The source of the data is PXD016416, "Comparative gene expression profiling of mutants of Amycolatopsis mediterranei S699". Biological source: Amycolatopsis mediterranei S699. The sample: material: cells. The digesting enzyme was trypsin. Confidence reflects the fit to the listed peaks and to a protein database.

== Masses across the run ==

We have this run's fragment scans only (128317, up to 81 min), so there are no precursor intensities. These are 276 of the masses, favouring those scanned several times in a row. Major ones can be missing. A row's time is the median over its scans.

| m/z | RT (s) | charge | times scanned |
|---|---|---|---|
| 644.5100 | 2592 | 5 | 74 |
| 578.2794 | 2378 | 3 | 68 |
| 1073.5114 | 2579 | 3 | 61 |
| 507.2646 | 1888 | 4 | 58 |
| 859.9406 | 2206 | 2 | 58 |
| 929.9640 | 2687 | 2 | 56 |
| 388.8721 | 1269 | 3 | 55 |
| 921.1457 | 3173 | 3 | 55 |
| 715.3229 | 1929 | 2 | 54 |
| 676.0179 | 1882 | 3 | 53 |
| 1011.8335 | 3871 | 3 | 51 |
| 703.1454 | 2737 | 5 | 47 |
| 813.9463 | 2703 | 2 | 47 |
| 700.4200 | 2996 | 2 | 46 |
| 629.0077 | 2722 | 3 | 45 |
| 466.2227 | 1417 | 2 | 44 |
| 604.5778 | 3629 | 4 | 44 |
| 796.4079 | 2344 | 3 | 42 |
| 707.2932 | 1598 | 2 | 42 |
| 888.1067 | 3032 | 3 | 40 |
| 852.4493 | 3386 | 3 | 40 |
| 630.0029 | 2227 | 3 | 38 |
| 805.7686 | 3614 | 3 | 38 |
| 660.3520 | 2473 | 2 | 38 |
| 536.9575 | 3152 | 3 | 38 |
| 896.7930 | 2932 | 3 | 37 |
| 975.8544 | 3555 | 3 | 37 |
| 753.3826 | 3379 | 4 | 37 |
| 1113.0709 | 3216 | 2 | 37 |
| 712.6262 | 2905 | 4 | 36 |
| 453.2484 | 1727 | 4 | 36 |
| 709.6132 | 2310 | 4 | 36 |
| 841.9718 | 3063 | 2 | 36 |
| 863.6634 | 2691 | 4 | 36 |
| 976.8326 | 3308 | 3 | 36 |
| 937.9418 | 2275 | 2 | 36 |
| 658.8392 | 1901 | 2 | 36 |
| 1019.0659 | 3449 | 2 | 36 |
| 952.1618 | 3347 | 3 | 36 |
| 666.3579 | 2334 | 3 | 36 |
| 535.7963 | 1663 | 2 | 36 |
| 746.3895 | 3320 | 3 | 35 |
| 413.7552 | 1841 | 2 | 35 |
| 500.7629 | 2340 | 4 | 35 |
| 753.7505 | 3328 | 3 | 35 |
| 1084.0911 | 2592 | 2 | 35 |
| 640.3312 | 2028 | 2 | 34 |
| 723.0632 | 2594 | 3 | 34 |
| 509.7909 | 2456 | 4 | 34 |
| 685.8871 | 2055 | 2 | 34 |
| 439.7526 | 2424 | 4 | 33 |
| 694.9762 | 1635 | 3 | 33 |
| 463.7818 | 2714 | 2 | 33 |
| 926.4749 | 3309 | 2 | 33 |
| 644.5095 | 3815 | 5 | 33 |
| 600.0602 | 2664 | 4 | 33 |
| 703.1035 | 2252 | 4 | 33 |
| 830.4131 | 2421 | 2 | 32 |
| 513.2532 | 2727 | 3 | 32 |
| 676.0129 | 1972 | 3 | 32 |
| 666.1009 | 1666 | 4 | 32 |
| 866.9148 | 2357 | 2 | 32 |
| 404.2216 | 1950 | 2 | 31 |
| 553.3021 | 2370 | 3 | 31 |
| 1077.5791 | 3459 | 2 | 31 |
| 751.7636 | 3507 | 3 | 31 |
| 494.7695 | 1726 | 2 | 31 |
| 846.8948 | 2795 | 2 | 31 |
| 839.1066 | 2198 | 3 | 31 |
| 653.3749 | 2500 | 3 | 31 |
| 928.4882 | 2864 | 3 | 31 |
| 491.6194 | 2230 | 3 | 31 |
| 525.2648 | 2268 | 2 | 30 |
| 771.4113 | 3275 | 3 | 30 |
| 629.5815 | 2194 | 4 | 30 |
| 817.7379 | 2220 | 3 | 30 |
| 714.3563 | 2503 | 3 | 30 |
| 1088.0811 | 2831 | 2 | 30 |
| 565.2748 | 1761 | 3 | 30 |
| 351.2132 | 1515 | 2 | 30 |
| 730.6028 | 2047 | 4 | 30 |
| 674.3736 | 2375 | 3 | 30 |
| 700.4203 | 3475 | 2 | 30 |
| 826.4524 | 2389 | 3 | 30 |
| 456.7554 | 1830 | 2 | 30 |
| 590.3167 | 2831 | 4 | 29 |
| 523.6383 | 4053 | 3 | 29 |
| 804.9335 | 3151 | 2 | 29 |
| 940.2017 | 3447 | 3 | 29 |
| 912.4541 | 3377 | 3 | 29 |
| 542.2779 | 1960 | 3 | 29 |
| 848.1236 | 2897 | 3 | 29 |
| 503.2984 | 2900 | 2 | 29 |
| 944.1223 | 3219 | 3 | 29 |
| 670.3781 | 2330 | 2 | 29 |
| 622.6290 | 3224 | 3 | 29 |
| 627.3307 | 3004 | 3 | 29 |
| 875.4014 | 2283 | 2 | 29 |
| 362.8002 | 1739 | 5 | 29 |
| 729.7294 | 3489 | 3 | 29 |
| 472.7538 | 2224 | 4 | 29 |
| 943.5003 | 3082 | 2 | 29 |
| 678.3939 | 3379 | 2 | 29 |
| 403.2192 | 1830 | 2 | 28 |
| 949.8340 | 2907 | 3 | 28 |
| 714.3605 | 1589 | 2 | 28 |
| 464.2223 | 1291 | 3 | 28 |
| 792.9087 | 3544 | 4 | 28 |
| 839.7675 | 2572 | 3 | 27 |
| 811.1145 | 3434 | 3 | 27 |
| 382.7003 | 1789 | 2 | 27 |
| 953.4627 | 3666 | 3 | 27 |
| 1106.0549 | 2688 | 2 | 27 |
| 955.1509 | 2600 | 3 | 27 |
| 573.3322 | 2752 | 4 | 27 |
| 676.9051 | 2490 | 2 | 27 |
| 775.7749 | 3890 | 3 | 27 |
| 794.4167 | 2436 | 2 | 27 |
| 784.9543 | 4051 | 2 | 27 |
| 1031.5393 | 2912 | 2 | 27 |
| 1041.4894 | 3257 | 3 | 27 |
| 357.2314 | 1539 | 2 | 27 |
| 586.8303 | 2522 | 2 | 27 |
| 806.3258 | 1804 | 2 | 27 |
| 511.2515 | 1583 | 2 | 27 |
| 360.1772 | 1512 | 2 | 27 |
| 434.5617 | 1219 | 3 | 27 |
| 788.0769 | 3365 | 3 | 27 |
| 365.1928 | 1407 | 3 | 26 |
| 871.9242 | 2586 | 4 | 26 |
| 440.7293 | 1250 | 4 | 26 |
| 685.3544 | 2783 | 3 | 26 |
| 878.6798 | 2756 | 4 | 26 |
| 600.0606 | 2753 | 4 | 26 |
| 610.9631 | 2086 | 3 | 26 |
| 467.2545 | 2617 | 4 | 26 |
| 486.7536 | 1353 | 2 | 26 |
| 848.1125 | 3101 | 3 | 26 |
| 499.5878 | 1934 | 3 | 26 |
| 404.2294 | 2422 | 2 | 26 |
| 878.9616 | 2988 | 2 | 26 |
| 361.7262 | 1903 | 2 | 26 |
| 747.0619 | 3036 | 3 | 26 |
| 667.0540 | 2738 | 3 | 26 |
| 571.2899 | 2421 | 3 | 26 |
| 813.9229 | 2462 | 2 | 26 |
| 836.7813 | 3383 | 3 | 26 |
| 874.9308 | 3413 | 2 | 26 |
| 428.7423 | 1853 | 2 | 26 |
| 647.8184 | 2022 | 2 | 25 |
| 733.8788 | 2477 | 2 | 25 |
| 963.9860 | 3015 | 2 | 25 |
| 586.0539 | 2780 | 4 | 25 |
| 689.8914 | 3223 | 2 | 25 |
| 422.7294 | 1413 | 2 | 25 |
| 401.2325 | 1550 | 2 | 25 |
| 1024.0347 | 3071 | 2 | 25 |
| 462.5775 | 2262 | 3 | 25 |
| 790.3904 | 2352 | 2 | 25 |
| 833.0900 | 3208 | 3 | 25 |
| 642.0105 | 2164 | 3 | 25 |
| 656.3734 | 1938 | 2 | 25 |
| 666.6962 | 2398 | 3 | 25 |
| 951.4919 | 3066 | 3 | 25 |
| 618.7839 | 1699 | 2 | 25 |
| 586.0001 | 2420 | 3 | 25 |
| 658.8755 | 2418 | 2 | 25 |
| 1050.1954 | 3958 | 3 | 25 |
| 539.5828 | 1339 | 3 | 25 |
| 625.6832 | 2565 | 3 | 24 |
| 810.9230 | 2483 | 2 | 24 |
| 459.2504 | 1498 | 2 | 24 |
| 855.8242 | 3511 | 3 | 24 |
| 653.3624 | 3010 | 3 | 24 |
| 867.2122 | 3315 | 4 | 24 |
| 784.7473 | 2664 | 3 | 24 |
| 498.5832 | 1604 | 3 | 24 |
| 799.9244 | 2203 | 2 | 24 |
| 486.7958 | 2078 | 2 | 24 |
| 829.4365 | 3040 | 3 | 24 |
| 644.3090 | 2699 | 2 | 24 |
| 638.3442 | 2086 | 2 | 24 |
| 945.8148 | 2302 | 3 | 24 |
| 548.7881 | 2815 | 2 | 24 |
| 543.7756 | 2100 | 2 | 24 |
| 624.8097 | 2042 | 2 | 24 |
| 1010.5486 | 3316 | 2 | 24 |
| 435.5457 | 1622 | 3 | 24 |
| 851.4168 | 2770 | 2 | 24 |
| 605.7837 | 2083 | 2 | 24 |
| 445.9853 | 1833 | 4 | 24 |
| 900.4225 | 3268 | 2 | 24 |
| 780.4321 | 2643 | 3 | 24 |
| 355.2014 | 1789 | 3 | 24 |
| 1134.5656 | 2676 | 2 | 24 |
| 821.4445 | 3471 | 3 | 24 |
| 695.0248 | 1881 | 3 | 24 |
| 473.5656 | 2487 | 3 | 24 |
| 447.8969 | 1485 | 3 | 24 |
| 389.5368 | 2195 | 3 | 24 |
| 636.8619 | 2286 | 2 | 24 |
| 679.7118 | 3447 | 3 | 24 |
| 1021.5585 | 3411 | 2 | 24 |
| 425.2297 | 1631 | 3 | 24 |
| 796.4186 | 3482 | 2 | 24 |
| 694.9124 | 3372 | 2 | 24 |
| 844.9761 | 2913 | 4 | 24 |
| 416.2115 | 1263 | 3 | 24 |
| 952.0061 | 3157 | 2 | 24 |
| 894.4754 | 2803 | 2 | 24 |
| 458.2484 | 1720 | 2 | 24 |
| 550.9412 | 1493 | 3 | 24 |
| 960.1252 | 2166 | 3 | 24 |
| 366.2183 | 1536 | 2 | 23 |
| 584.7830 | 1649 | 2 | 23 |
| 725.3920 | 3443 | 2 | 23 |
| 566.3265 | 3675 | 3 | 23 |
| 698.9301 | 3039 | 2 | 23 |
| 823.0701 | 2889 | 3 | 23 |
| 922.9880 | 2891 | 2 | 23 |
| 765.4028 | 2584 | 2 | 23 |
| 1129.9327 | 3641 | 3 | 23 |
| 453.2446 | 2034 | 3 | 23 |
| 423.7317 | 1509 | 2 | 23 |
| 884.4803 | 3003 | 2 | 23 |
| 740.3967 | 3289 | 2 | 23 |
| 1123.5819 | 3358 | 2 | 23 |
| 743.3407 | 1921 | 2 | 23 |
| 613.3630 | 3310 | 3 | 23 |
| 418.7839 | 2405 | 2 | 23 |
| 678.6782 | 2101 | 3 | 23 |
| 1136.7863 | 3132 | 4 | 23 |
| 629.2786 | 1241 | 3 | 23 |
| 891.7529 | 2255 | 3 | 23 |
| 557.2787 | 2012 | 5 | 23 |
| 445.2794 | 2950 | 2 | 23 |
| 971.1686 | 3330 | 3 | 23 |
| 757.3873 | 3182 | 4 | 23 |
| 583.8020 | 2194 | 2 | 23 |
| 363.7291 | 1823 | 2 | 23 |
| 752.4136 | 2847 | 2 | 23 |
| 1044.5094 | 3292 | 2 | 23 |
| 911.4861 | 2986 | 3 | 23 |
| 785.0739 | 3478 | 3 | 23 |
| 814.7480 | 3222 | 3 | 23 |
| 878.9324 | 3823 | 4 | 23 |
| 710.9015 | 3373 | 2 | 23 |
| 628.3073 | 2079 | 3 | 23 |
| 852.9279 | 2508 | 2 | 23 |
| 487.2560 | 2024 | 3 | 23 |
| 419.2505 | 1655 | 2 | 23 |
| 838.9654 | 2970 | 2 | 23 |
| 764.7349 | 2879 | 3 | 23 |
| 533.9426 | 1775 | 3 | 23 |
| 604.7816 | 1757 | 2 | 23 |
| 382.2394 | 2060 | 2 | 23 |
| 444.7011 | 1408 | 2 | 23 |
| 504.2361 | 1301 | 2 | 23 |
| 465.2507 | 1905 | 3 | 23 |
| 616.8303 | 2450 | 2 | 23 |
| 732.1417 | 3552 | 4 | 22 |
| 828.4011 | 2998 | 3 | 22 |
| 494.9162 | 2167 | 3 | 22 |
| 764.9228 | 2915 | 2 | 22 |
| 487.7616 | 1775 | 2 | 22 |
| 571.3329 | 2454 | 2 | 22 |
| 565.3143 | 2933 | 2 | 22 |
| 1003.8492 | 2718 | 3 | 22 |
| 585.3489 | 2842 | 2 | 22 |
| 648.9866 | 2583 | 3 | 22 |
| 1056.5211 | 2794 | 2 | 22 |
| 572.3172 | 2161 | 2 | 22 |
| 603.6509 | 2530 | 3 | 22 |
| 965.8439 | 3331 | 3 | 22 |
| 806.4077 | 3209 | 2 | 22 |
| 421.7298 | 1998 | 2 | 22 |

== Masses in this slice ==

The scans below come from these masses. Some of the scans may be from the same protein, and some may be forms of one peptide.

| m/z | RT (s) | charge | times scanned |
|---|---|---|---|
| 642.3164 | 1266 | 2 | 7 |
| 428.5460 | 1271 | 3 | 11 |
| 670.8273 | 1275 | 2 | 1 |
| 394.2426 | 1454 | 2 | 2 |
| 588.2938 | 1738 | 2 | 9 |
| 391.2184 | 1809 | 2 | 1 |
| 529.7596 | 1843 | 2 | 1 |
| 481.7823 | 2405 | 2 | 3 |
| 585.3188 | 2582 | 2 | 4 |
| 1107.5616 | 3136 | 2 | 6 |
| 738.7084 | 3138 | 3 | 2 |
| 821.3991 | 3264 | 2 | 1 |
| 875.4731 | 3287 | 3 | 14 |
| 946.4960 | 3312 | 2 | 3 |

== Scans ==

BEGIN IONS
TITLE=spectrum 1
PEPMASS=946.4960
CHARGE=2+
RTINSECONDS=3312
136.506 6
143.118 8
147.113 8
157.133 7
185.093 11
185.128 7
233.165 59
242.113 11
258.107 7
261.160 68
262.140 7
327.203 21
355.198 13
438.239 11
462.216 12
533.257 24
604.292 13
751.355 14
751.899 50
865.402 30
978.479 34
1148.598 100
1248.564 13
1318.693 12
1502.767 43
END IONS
Assignment: LFEPSGIGLLNFAAAEDK (confidence 99%)
Peaks accounted for: [(147.113, "y1"), (262.140, "y2"), (462.216, "y4"), (533.257, "y5"), (604.292, "y6"), (751.355, "y7"), (865.402, "y8"), (978.479, "y9"), (1148.598, "y11"), (1318.693, "y13"), (1502.767, "y15"), (751.899, "y15++"), (261.160, "b2"), (233.165, "a2"), (185.093, "internal PS"), (242.113, "internal PSG"), (355.198, "internal PSGI")]

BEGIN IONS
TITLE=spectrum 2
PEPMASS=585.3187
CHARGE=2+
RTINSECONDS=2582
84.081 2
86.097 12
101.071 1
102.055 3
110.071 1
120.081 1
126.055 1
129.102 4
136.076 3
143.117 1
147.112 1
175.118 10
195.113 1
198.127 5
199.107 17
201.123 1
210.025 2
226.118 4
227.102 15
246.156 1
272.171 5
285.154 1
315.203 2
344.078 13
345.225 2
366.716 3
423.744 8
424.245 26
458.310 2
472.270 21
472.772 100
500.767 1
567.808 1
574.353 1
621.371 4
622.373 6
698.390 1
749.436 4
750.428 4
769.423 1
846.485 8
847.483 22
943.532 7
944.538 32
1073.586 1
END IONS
Assignment: PEPPQYLVAR (confidence 99%)
Peaks accounted for: [(175.118, "y1"), (246.156, "y2"), (345.225, "y3"), (458.310, "y4"), (621.371, "y5"), (749.436, "y6"), (846.485, "y7"), (423.744, "y7++"), (943.532, "y8"), (472.270, "y8++"), (227.102, "b2"), (199.107, "a2"), (698.390, "internal PPQYLV"), (86.097, "immonium L/I"), (101.071, "immonium Q"), (102.055, "immonium E"), (136.076, "immonium Y")]

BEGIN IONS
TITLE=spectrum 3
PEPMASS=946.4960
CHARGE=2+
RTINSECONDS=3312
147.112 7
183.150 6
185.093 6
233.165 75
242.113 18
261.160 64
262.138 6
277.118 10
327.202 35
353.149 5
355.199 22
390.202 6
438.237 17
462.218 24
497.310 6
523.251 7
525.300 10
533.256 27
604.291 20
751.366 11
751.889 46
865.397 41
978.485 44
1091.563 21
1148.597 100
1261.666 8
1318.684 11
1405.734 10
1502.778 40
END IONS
Same precursor as scan 1 and at about the same time. Shared peaks include scan 1's y6, y7, y8, y9, y11, y13, y15 and y15++.
Assignment: LFEPSGIGLLNFAAAEDK (confidence 99%)
Peaks accounted for: [(147.112, "y1"), (262.138, "y2"), (462.218, "y4"), (533.256, "y5"), (604.291, "y6"), (751.366, "y7"), (865.397, "y8"), (978.485, "y9"), (1091.563, "y10"), (1148.597, "y11"), (1261.666, "y12"), (1318.684, "y13"), (1405.734, "y14"), (1502.778, "y15"), (751.889, "y15++"), (261.160, "b2"), (390.202, "b3"), (233.165, "a2"), (185.093, "internal PS"), (242.113, "internal PSG"), (277.118, "internal FE"), (355.199, "internal PSGI"), (525.300, "internal PSGIGL")]

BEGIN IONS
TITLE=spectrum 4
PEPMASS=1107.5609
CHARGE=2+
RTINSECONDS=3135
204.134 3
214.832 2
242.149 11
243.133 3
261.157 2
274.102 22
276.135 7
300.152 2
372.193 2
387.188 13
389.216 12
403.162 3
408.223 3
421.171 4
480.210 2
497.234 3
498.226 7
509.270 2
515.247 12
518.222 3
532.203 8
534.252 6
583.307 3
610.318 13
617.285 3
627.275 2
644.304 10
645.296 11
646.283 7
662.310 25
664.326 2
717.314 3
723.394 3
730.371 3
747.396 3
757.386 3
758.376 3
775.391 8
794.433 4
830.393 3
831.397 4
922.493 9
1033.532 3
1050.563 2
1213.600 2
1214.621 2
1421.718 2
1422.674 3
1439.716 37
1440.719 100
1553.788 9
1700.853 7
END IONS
Assignment: SGELQFIPEYQGAAITTGFGK (confidence 99%)
Peaks accounted for: [(204.134, "y2"), (408.223, "y4"), (509.270, "y5"), (610.318, "y6"), (723.394, "y7"), (794.433, "y8"), (922.493, "y10"), (1050.563, "y11"), (1213.600, "y12"), (1439.716, "y14"), (274.102, "b3"), (387.188, "b4"), (515.247, "b5"), (662.310, "b6"), (775.391, "b7"), (1033.532, "y11-NH3"), (1421.718, "y14-H2O"), (1422.674, "y14-NH3"), (497.234, "b5-H2O"), (498.226, "b5-NH3"), (644.304, "b6-H2O"), (645.296, "b6-NH3"), (757.386, "b7-H2O"), (758.376, "b7-NH3"), (747.396, "a7"), (242.149, "internal LQ"), (243.133, "internal EL"), (261.157, "internal FI"), (276.135, "internal QF"), (300.152, "internal GEL"), (389.216, "internal LQF"), (403.162, "internal EYQ-H2O"), (421.171, "internal EYQ"), (518.222, "internal PEYQ"), (646.283, "internal PEYQGA")]

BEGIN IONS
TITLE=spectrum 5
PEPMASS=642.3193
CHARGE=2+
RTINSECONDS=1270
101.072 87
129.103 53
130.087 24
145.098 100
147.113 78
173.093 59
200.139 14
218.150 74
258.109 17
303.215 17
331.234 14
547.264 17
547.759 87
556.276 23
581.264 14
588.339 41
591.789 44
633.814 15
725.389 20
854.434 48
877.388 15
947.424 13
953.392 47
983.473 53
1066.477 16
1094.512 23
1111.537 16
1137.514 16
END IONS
Assignment: TAQEEHEQLAK (confidence 90%)
Peaks accounted for: [(147.113, "y1"), (218.150, "y2"), (331.234, "y3"), (588.339, "y5"), (725.389, "y6"), (854.434, "y7"), (983.473, "y8"), (1111.537, "y9"), (556.276, "y9++"), (591.789, "y10++"), (173.093, "b2"), (953.392, "b8"), (1066.477, "b9"), (1137.514, "b10"), (129.103, "y1-H2O"), (130.087, "y1-NH3"), (200.139, "y2-H2O"), (1094.512, "y9-NH3"), (547.264, "y9-H2O++"), (547.759, "y9-NH3++"), (145.098, "a2"), (258.109, "internal QE"), (101.072, "immonium Q")]

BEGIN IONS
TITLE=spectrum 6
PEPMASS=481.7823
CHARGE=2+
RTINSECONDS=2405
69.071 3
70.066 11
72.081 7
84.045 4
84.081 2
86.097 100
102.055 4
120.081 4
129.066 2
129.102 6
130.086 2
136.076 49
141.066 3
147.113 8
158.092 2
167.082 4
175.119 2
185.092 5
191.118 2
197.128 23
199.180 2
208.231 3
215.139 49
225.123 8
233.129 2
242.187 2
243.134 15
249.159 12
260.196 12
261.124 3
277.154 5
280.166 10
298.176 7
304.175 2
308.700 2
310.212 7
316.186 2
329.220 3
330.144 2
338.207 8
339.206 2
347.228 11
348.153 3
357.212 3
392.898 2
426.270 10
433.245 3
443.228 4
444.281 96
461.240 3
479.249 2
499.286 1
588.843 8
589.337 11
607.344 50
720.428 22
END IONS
Assignment: ELIYPSLK (confidence 99%)
Peaks accounted for: [(147.113, "y1"), (260.196, "y2"), (347.228, "y3"), (444.281, "y4"), (607.344, "y5"), (304.175, "y5++"), (720.428, "y6"), (243.134, "b2"), (129.102, "y1-H2O"), (130.086, "y1-NH3"), (242.187, "y2-H2O"), (329.220, "y3-H2O"), (426.270, "y4-H2O"), (589.337, "y5-H2O"), (225.123, "b2-H2O"), (338.207, "b3-H2O"), (102.055, "a1"), (215.139, "a2"), (167.082, "internal PS-H2O"), (185.092, "internal PS"), (233.129, "internal YP-CO"), (249.159, "internal IY-CO"), (261.124, "internal YP"), (277.154, "internal IY"), (280.166, "internal PSL-H2O"), (298.176, "internal PSL"), (330.144, "internal YPS-H2O"), (348.153, "internal YPS"), (461.240, "internal IYPS"), (70.066, "immonium P"), (84.045, "immonium E-H2O"), (84.081, "immonium K-NH3"), (86.097, "immonium L/I"), (136.076, "immonium Y")]

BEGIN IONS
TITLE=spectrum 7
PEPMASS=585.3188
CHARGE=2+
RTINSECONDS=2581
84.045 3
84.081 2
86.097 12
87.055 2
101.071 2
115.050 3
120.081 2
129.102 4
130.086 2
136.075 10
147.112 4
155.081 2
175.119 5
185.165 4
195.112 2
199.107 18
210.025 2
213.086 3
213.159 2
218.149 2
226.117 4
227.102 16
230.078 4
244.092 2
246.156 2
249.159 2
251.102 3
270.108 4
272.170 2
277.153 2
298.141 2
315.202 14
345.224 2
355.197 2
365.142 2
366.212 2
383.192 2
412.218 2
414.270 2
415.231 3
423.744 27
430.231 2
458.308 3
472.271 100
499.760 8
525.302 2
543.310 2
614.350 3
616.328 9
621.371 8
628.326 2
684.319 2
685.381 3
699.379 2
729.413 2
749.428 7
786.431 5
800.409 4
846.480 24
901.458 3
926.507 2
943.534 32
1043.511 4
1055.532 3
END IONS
The same precursor as scan 2 and at about the same time. Shared peaks include scan 2's y3, y4, y5, y6, y7, y7++, y8 and y8++.
Assignment: PEPPQYLVAR (confidence 99%)
Peaks accounted for: [(175.119, "y1"), (246.156, "y2"), (345.224, "y3"), (458.308, "y4"), (621.371, "y5"), (749.428, "y6"), (846.480, "y7"), (423.744, "y7++"), (943.534, "y8"), (472.271, "y8++"), (227.102, "b2"), (415.231, "y7-NH3++"), (926.507, "y8-NH3"), (199.107, "a2"), (185.165, "internal LV-CO"), (195.112, "internal PP"), (213.159, "internal LV"), (226.117, "internal PQ"), (249.159, "internal YL-CO"), (277.153, "internal YL"), (84.045, "immonium E-H2O"), (86.097, "immonium L/I"), (101.071, "immonium Q"), (136.075, "immonium Y")]

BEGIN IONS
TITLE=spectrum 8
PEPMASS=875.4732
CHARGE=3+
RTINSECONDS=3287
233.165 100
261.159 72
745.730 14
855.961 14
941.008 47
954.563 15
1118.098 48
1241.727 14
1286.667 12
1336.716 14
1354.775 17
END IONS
Relative to scan 1, this peptide measures about 732.42 Da heavier. Shared peaks include that scan's b2. Shifted by that mass, divided by the ion's charge: scan 1's y6 to 1336.716 (y12 here), y15++ to 1118.098 (y21++ here).
Assignment: LFEPSGIGLLNFAAAEDKNTYIIK (confidence 60%)
Peaks accounted for: [(1336.716, "y12"), (855.961, "y15++"), (941.008, "y17++"), (1118.098, "y21++"), (261.159, "b2"), (233.165, "a2")]

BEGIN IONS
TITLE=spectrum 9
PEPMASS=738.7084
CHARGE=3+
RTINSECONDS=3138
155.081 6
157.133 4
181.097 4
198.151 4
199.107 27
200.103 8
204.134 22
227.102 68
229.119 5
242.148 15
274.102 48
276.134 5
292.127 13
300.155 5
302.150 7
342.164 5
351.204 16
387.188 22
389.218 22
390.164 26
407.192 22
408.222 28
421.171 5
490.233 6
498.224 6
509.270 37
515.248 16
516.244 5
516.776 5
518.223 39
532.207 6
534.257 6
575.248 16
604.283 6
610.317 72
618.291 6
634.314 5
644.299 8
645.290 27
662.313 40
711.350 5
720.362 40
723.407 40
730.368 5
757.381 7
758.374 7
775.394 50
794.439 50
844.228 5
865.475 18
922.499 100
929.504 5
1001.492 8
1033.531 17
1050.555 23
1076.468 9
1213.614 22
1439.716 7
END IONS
The same neutral mass as scan 4, in a different charge state and at about the same time. The peaks in common include scan 4's y5, y6, y7, y8, y10, y11, y12 and y14.
Assignment: SGELQFIPEYQGAAITTGFGK (confidence 99%)
Peaks accounted for: [(204.134, "y2"), (351.204, "y3"), (408.222, "y4"), (509.270, "y5"), (610.317, "y6"), (723.407, "y7"), (794.439, "y8"), (865.475, "y9"), (922.499, "y10"), (1050.555, "y11"), (1213.614, "y12"), (1439.716, "y14"), (720.362, "y14++"), (274.102, "b3"), (387.188, "b4"), (515.248, "b5"), (662.313, "b6"), (775.394, "b7"), (1001.492, "b9"), (1033.531, "y11-NH3"), (516.776, "y11-H2O++"), (711.350, "y14-H2O++"), (498.224, "b5-NH3"), (644.299, "b6-H2O"), (645.290, "b6-NH3"), (757.381, "b7-H2O"), (758.374, "b7-NH3"), (634.314, "a6"), (199.107, "internal PE-CO"), (200.103, "internal GAA"), (227.102, "internal PE"), (242.148, "internal LQ"), (276.134, "internal QF"), (292.127, "internal YQ"), (300.155, "internal GEL"), (389.218, "internal LQF"), (390.164, "internal PEY"), (407.192, "internal TTGF"), (421.171, "internal EYQ"), (518.223, "internal PEYQ"), (575.248, "internal PEYQG")]

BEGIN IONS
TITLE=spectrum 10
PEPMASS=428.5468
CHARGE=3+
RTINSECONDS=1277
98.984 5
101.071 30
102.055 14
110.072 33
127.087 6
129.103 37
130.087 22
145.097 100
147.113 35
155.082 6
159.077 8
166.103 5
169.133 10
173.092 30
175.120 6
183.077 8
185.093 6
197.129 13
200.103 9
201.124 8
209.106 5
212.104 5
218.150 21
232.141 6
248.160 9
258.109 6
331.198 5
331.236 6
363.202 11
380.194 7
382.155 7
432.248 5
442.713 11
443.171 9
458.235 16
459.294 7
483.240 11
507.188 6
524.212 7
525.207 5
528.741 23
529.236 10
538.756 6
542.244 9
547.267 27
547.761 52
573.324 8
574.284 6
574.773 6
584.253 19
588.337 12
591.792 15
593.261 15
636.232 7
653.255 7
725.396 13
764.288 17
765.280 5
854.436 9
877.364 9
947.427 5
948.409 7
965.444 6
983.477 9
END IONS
Same neutral mass as scan 5, in a different charge state and at about the same time. Recurring here: scan 5's y1, y2, y3, y5, y6, y7, y8 and y10++.
Assignment: TAQEEHEQLAK (confidence 99%)
Peaks accounted for: [(147.113, "y1"), (218.150, "y2"), (331.236, "y3"), (459.294, "y4"), (588.337, "y5"), (725.396, "y6"), (363.202, "y6++"), (854.436, "y7"), (983.477, "y8"), (591.792, "y10++"), (173.092, "b2"), (129.103, "y1-H2O"), (130.087, "y1-NH3"), (201.124, "y2-NH3"), (483.240, "y8-H2O++"), (547.267, "y9-H2O++"), (547.761, "y9-NH3++"), (155.082, "b2-H2O"), (145.097, "a2"), (200.103, "internal AQ"), (258.109, "internal QE"), (524.212, "internal QEEH"), (101.071, "immonium Q"), (102.055, "immonium E"), (110.072, "immonium H")]

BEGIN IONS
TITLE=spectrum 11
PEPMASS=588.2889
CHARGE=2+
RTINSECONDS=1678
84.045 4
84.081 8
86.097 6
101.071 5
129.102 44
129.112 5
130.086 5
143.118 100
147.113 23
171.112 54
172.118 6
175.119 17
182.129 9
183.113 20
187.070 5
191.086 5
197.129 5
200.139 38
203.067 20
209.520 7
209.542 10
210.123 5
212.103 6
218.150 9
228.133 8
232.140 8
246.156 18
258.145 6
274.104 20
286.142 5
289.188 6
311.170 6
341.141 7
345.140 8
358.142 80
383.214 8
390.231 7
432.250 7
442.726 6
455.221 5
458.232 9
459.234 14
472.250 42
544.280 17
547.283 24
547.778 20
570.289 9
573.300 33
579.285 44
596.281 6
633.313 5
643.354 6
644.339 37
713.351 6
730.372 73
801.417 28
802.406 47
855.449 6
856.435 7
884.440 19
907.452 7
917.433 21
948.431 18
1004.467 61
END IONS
Assignment: QVM(ox)APNETAAK (confidence 98%)
Peaks accounted for: [(147.113, "y1"), (218.150, "y2"), (289.188, "y3"), (390.231, "y4"), (633.313, "y6"), (730.372, "y7"), (801.417, "y8"), (948.431, "y9"), (228.133, "b2"), (129.102, "y1-H2O"), (130.086, "y1-NH3"), (713.351, "y7-NH3"), (884.440, "y9-CH4SO"), (210.123, "b2-H2O"), (311.170, "b3-CH4SO"), (358.142, "b3-NH3"), (101.071, "a1"), (200.139, "a2"), (579.285, "parent-H2O++"), (345.140, "internal NET"), (84.045, "immonium E-H2O"), (84.081, "immonium K-NH3")]
Looks chimeric with: AVSDASATPEAR [z=2] - b2 171.112, y1 175.119, y2 246.156, b3 258.145, y4 472.250, y5 573.300, y6 644.339, y8 802.406, y9 917.433, y10 1004.467

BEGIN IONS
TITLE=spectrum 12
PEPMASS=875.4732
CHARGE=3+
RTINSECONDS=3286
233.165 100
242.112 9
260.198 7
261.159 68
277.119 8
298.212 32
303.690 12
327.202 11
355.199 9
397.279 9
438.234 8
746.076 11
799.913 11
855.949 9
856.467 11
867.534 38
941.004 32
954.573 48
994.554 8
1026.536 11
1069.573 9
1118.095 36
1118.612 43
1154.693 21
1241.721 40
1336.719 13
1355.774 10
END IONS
Against scan 1, this peptide measures about 732.42 Da heavier. Shared peaks include scan 1's b2. Shifted by that mass, divided by the ion's charge: scan 1's y2 to 994.554 (y8 here), y6 to 1336.719 (y12 here), y15++ to 1118.095 (y21++ here).
Assignment: LFEPSGIGLLNFAAAEDKNTYIIK (confidence 90%)
Peaks accounted for: [(260.198, "y2"), (994.554, "y8"), (1336.719, "y12"), (855.949, "y15++"), (941.004, "y17++"), (1069.573, "y20++"), (1118.095, "y21++"), (261.159, "b2"), (233.165, "a2"), (242.112, "internal PSG"), (277.119, "internal FE"), (355.199, "internal PSGI")]
Looks chimeric with: LALVLSSISPAVGGVLVR [z=2] - b3 298.212, b4 397.279, y9 867.534, y10 954.573, y13 1241.721

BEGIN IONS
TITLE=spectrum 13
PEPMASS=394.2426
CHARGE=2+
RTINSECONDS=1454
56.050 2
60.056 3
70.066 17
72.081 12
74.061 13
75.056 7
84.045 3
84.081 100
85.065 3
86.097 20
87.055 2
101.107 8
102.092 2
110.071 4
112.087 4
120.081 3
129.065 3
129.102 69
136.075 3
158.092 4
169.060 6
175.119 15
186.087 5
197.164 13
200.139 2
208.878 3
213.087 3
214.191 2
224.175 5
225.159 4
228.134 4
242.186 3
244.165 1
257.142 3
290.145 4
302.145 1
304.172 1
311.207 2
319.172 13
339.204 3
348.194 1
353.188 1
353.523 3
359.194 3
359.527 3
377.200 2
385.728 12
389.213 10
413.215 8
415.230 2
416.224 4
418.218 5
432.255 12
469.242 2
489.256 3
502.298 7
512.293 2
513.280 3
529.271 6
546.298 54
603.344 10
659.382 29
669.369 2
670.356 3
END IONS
Assignment: KLNLGSR (confidence 99%)
Peaks accounted for: [(175.119, "y1"), (319.172, "y3"), (432.255, "y4"), (546.298, "y5"), (659.382, "y6"), (242.186, "b2"), (158.092, "y1-NH3"), (302.145, "y3-NH3"), (415.230, "y4-NH3"), (529.271, "y5-NH3"), (224.175, "b2-H2O"), (225.159, "b2-NH3"), (339.204, "b3-NH3"), (101.107, "a1"), (214.191, "a2"), (385.728, "parent-NH3++"), (84.081, "immonium K-NH3"), (86.097, "immonium L/I"), (87.055, "immonium N"), (112.087, "immonium R-NH3")]

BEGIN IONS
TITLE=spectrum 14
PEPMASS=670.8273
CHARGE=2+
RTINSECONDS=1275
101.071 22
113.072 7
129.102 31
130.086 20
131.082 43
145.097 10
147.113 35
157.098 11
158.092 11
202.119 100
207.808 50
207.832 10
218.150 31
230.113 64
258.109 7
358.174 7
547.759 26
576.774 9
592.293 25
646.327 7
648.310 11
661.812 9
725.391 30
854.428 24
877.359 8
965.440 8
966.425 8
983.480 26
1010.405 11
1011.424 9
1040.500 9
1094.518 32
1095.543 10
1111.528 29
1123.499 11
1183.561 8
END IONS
Assignment: (cam)-TAQEEHEQLAK (confidence 40%)
Peaks accounted for: [(147.113, "y1"), (218.150, "y2"), (725.391, "y6"), (854.428, "y7"), (983.480, "y8"), (1111.528, "y9"), (230.113, "b2"), (358.174, "b3"), (1010.405, "b8"), (1123.499, "b9"), (129.102, "y1-H2O"), (130.086, "y1-NH3"), (1094.518, "y9-NH3"), (547.759, "y9-NH3++"), (131.082, "a1"), (202.119, "a2"), (661.812, "parent-H2O++"), (258.109, "internal QE"), (101.071, "immonium Q")]

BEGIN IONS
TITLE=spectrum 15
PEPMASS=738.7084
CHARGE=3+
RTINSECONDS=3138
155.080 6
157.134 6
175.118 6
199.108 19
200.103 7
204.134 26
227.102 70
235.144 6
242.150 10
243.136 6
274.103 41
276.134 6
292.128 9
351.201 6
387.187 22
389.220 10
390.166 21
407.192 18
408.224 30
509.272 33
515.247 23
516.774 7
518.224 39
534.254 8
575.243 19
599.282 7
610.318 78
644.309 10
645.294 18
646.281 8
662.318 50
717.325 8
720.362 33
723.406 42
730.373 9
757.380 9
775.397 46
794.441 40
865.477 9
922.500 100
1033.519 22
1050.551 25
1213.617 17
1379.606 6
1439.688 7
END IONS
The same precursor as scan 9 and at about the same time. The peaks in common include that scan's y6, y7, y8, y9, y10, y11, y12 and y14++.
Assignment: SGELQFIPEYQGAAITTGFGK (confidence 99%)
Peaks accounted for: [(204.134, "y2"), (351.201, "y3"), (408.224, "y4"), (509.272, "y5"), (610.318, "y6"), (723.406, "y7"), (794.441, "y8"), (865.477, "y9"), (922.500, "y10"), (1050.551, "y11"), (1213.617, "y12"), (720.362, "y14++"), (274.103, "b3"), (387.187, "b4"), (515.247, "b5"), (662.318, "b6"), (775.397, "b7"), (516.774, "y11-H2O++"), (644.309, "b6-H2O"), (645.294, "b6-NH3"), (757.380, "b7-H2O"), (199.108, "internal PE-CO"), (200.103, "internal GAA"), (227.102, "internal PE"), (242.150, "internal LQ"), (243.136, "internal EL"), (276.134, "internal QF"), (292.128, "internal YQ"), (389.220, "internal LQF"), (390.166, "internal PEY"), (407.192, "internal TTGF"), (518.224, "internal PEYQ"), (575.243, "internal PEYQG"), (646.281, "internal PEYQGA")]

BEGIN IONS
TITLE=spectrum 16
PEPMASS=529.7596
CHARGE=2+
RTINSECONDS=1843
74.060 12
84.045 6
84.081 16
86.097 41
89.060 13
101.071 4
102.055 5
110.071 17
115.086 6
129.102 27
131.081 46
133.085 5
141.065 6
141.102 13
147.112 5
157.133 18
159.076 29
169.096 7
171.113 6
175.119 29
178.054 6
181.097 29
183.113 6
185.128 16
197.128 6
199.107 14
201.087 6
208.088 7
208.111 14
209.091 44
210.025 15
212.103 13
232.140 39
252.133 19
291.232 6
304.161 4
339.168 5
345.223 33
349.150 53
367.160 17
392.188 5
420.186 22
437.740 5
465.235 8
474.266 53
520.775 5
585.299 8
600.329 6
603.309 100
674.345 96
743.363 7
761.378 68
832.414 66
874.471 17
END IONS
Assignment: EPASAEEIGR (confidence 99%)
Peaks accounted for: [(175.119, "y1"), (232.140, "y2"), (345.223, "y3"), (474.266, "y4"), (603.309, "y5"), (674.345, "y6"), (761.378, "y7"), (832.414, "y8"), (465.235, "y9++"), (585.299, "y5-H2O"), (743.363, "y7-H2O"), (209.091, "b2-H2O"), (367.160, "b4-H2O"), (102.055, "a1"), (199.107, "a2"), (131.081, "internal AS-CO"), (141.065, "internal AS-H2O"), (141.102, "internal PA-CO"), (159.076, "internal AS"), (169.096, "internal PA"), (171.113, "internal IG"), (201.087, "internal AE"), (84.045, "immonium E-H2O"), (86.097, "immonium L/I")]

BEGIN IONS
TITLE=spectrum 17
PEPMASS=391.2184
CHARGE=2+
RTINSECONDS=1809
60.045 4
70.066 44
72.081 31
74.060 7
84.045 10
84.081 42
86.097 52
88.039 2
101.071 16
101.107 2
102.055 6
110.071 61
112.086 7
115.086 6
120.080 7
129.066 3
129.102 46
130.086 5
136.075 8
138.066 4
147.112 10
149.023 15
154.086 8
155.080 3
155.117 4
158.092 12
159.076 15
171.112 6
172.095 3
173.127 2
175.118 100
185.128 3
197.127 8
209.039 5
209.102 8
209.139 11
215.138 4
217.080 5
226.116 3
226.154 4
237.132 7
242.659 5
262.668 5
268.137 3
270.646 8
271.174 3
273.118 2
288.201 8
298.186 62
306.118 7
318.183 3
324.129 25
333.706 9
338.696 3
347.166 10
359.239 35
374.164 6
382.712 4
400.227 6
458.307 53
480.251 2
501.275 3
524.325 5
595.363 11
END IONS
Assignment: DAHVALR (confidence 99%)
Peaks accounted for: [(175.118, "y1"), (288.201, "y2"), (359.239, "y3"), (458.307, "y4"), (595.363, "y5"), (298.186, "y5++"), (333.706, "y6++"), (324.129, "b3"), (158.092, "y1-NH3"), (271.174, "y2-NH3"), (306.118, "b3-H2O"), (88.039, "a1"), (159.076, "a2"), (171.112, "internal VA"), (185.128, "internal AL"), (209.102, "internal AH"), (209.139, "internal HV-CO"), (237.132, "internal HV"), (72.081, "immonium V"), (86.097, "immonium L/I"), (110.071, "immonium H"), (112.086, "immonium R-NH3")]

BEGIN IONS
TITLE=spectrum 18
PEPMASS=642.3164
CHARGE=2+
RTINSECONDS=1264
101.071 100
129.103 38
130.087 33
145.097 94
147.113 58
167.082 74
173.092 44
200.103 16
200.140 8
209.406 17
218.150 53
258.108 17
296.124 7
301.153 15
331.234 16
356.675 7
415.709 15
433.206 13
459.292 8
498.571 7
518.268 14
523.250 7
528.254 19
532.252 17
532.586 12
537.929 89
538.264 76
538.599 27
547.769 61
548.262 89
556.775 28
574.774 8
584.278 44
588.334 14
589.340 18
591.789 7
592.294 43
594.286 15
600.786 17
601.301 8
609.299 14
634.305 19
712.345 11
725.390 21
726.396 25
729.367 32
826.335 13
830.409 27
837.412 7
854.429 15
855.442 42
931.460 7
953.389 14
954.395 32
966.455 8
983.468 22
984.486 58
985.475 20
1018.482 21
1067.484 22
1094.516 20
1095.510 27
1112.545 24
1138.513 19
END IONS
Same neutral mass as scan 10, at another charge and at about the same time. The peaks in common include scan 10's y2, y3, y4, y5, y6, y7, y8 and y10++.
Assignment: TAQEEHEQLAK (confidence 99%)
Peaks accounted for: [(147.113, "y1"), (218.150, "y2"), (331.234, "y3"), (459.292, "y4"), (588.334, "y5"), (725.390, "y6"), (854.429, "y7"), (983.468, "y8"), (591.789, "y10++"), (173.092, "b2"), (301.153, "b3"), (953.389, "b8"), (129.103, "y1-H2O"), (130.087, "y1-NH3"), (200.140, "y2-H2O"), (837.412, "y7-NH3"), (966.455, "y8-NH3"), (1094.516, "y9-NH3"), (547.769, "y9-NH3++"), (145.097, "a2"), (101.071, "immonium Q"), (1095.510, "y9-NH3 M+1")]

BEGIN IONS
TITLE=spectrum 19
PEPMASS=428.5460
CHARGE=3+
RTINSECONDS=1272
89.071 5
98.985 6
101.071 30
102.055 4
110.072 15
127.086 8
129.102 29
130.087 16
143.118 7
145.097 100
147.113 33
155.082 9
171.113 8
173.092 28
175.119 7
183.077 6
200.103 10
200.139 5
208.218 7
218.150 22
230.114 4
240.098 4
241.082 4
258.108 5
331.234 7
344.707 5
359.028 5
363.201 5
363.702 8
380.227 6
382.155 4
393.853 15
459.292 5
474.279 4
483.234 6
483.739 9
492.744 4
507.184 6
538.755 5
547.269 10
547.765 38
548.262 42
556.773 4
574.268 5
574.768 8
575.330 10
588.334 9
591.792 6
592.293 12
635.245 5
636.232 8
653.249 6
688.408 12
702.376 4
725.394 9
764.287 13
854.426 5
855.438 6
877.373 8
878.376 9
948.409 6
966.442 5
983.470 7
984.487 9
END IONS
The same neutral mass as scan 18, in a different charge state and at about the same time. The peaks in common include scan 18's y1, y2, y3, y4, y5, y6, y8 and y10++.
Assignment: TAQEEHEQLAK (confidence 99%)
Peaks accounted for: [(147.113, "y1"), (218.150, "y2"), (331.234, "y3"), (459.292, "y4"), (588.334, "y5"), (725.394, "y6"), (363.201, "y6++"), (983.470, "y8"), (591.792, "y10++"), (173.092, "b2"), (129.102, "y1-H2O"), (130.087, "y1-NH3"), (200.139, "y2-H2O"), (483.234, "y8-H2O++"), (547.269, "y9-H2O++"), (155.082, "b2-H2O"), (145.097, "a2"), (200.103, "internal AQ"), (230.114, "internal QE-CO"), (240.098, "internal QE-H2O"), (258.108, "internal QE"), (101.071, "immonium Q"), (102.055, "immonium E"), (110.072, "immonium H")]

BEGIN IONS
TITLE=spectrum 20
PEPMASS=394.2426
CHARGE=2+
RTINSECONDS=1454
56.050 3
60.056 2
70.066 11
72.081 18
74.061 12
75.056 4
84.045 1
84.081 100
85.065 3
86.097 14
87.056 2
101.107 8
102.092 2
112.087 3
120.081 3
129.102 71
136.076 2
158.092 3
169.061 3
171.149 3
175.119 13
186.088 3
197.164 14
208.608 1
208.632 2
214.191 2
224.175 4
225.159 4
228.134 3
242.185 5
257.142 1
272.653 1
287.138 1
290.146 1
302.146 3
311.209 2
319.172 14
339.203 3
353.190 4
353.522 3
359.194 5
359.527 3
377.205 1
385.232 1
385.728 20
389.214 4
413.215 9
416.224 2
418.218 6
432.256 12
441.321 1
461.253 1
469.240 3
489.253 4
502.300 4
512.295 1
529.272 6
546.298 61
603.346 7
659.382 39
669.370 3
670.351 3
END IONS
The same precursor as scan 13 and at about the same time. The peaks in common include scan 13's b2, y1, y3, y4, y5 and y6.
Assignment: KLNLGSR (confidence 99%)
Peaks accounted for: [(175.119, "y1"), (319.172, "y3"), (432.256, "y4"), (546.298, "y5"), (659.382, "y6"), (242.185, "b2"), (158.092, "y1-NH3"), (302.146, "y3-NH3"), (529.272, "y5-NH3"), (224.175, "b2-H2O"), (225.159, "b2-NH3"), (339.203, "b3-NH3"), (101.107, "a1"), (214.191, "a2"), (385.728, "parent-NH3++"), (84.081, "immonium K-NH3"), (86.097, "immonium L/I"), (87.056, "immonium N"), (112.087, "immonium R-NH3")]

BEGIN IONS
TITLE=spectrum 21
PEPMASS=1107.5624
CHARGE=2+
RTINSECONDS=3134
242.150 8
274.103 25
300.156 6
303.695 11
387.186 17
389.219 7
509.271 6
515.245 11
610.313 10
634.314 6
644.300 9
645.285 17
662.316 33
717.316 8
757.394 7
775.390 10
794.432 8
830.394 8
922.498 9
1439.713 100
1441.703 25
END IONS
The same precursor as scan 4 and at about the same time. Shared peaks include scan 4's b5, b6, b7, y5, y6, y8, y10 and y14.
Assignment: SGELQFIPEYQGAAITTGFGK (confidence 90%)
Peaks accounted for: [(509.271, "y5"), (610.313, "y6"), (794.432, "y8"), (922.498, "y10"), (1439.713, "y14"), (274.103, "b3"), (387.186, "b4"), (515.245, "b5"), (662.316, "b6"), (775.390, "b7"), (644.300, "b6-H2O"), (645.285, "b6-NH3"), (634.314, "a6"), (242.150, "internal LQ"), (300.156, "internal GEL"), (389.219, "internal LQF")]

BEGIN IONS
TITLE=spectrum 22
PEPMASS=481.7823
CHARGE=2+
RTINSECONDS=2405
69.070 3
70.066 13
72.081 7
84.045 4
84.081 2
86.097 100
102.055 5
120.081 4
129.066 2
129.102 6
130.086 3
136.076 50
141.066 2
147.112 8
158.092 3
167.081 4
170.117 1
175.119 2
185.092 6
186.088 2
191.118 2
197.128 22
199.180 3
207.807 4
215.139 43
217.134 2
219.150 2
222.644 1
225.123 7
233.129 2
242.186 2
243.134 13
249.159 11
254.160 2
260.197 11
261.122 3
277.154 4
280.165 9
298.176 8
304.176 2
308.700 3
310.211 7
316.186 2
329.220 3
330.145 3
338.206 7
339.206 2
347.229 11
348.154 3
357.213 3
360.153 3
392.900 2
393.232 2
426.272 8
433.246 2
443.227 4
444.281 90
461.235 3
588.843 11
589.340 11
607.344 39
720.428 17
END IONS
Same precursor as scan 6 and at about the same time. Shared peaks include that scan's b2, y1, y2, y3, y4, y5, y5++ and y6.
Assignment: ELIYPSLK (confidence 99%)
Peaks accounted for: [(147.112, "y1"), (260.197, "y2"), (347.229, "y3"), (444.281, "y4"), (222.644, "y4++"), (607.344, "y5"), (304.176, "y5++"), (720.428, "y6"), (243.134, "b2"), (129.102, "y1-H2O"), (130.086, "y1-NH3"), (242.186, "y2-H2O"), (329.220, "y3-H2O"), (426.272, "y4-H2O"), (225.123, "b2-H2O"), (338.206, "b3-H2O"), (102.055, "a1"), (215.139, "a2"), (167.081, "internal PS-H2O"), (185.092, "internal PS"), (233.129, "internal YP-CO"), (249.159, "internal IY-CO"), (261.122, "internal YP"), (277.154, "internal IY"), (280.165, "internal PSL-H2O"), (298.176, "internal PSL"), (330.145, "internal YPS-H2O"), (348.154, "internal YPS"), (461.235, "internal IYPS"), (70.066, "immonium P"), (84.045, "immonium E-H2O"), (84.081, "immonium K-NH3"), (86.097, "immonium L/I"), (136.076, "immonium Y")]

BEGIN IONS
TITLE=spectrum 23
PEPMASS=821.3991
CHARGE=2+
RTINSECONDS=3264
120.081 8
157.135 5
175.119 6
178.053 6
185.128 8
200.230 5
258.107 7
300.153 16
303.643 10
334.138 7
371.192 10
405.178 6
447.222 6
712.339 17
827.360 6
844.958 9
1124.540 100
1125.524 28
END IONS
Assignment: LADAFPSIDFFENR (confidence 99%)
Peaks accounted for: [(175.119, "y1"), (712.339, "y5"), (827.360, "y6"), (1124.540, "y9"), (185.128, "b2"), (300.153, "b3"), (371.192, "b4"), (157.135, "a2"), (258.107, "internal ADA"), (334.138, "internal DAF"), (405.178, "internal ADAF"), (120.081, "immonium F")]

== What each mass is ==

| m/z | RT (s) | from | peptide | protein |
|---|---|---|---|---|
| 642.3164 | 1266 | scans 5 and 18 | TAQEEHEQLAK | Glycine/betaine ABC transporter periplasmic protein (A0A9R0NQU1) |
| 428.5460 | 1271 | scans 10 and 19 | TAQEEHEQLAK | Glycine/betaine ABC transporter periplasmic protein (A0A9R0NQU1) |
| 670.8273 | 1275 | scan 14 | (cam)-TAQEEHEQLAK (only a guess) | Glycine/betaine ABC transporter periplasmic protein (A0A9R0NQU1), if the peptide is right |
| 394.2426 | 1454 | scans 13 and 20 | KLNLGSR | Glycine/betaine ABC transporter periplasmic protein (A0A9R0NQU1) |
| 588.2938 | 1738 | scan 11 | QVM(ox)APNETAAK | NPL/P60-family protein (A0A9R0NSF4) |
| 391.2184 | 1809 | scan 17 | DAHVALR | NPL/P60-family protein (A0A9R0NSF4) |
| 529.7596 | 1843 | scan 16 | EPASAEEIGR | BON domain-containing protein (A0A9R0NW06) |
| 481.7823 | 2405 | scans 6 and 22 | ELIYPSLK | Glycine/betaine ABC transporter periplasmic protein (A0A9R0NQU1) |
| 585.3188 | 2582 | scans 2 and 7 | PEPPQYLVAR | BON domain-containing protein (A0A9R0NW06) |
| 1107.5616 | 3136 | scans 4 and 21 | SGELQFIPEYQGAAITTGFGK | Glycine/betaine ABC transporter periplasmic protein (A0A9R0NQU1) |
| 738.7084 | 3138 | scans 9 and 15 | SGELQFIPEYQGAAITTGFGK | Glycine/betaine ABC transporter periplasmic protein (A0A9R0NQU1) |
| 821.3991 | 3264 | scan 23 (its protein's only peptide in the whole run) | LADAFPSIDFFENR | ATP/GTP-binding protein (A0A9R0P6N8) (rests on one peptide) |
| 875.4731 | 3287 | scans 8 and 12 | LFEPSGIGLLNFAAAEDKNTYIIK | Glycine/betaine ABC transporter periplasmic protein (A0A9R0NQU1) |
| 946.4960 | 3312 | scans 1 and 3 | LFEPSGIGLLNFAAAEDK | Glycine/betaine ABC transporter periplasmic protein (A0A9R0NQU1) |

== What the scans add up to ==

- Scans 1, 3, 4, 5, 6, 9, 10, 12, 13, 15, 18, 19, 20, 21 and 22: 6 peptides of Glycine/betaine ABC transporter periplasmic protein (RAM_02250, A0A9R0NQU1). These scans cover residues 73-108 and 113-147 of its 306 residues. Scans 8 and 14 may belong here too.
- Scans 2, 7 and 16: 2 peptides of BON domain-containing protein (RAM_15875, A0A9R0NW06). These scans cover residues 187-196 and 260-269 of its 269 residues.
- Scans 11 and 17: 2 peptides of NPL/P60-family protein (RAM_06540, A0A9R0NSF4). These scans cover residues 35-41 and 252-262 of its 372 residues.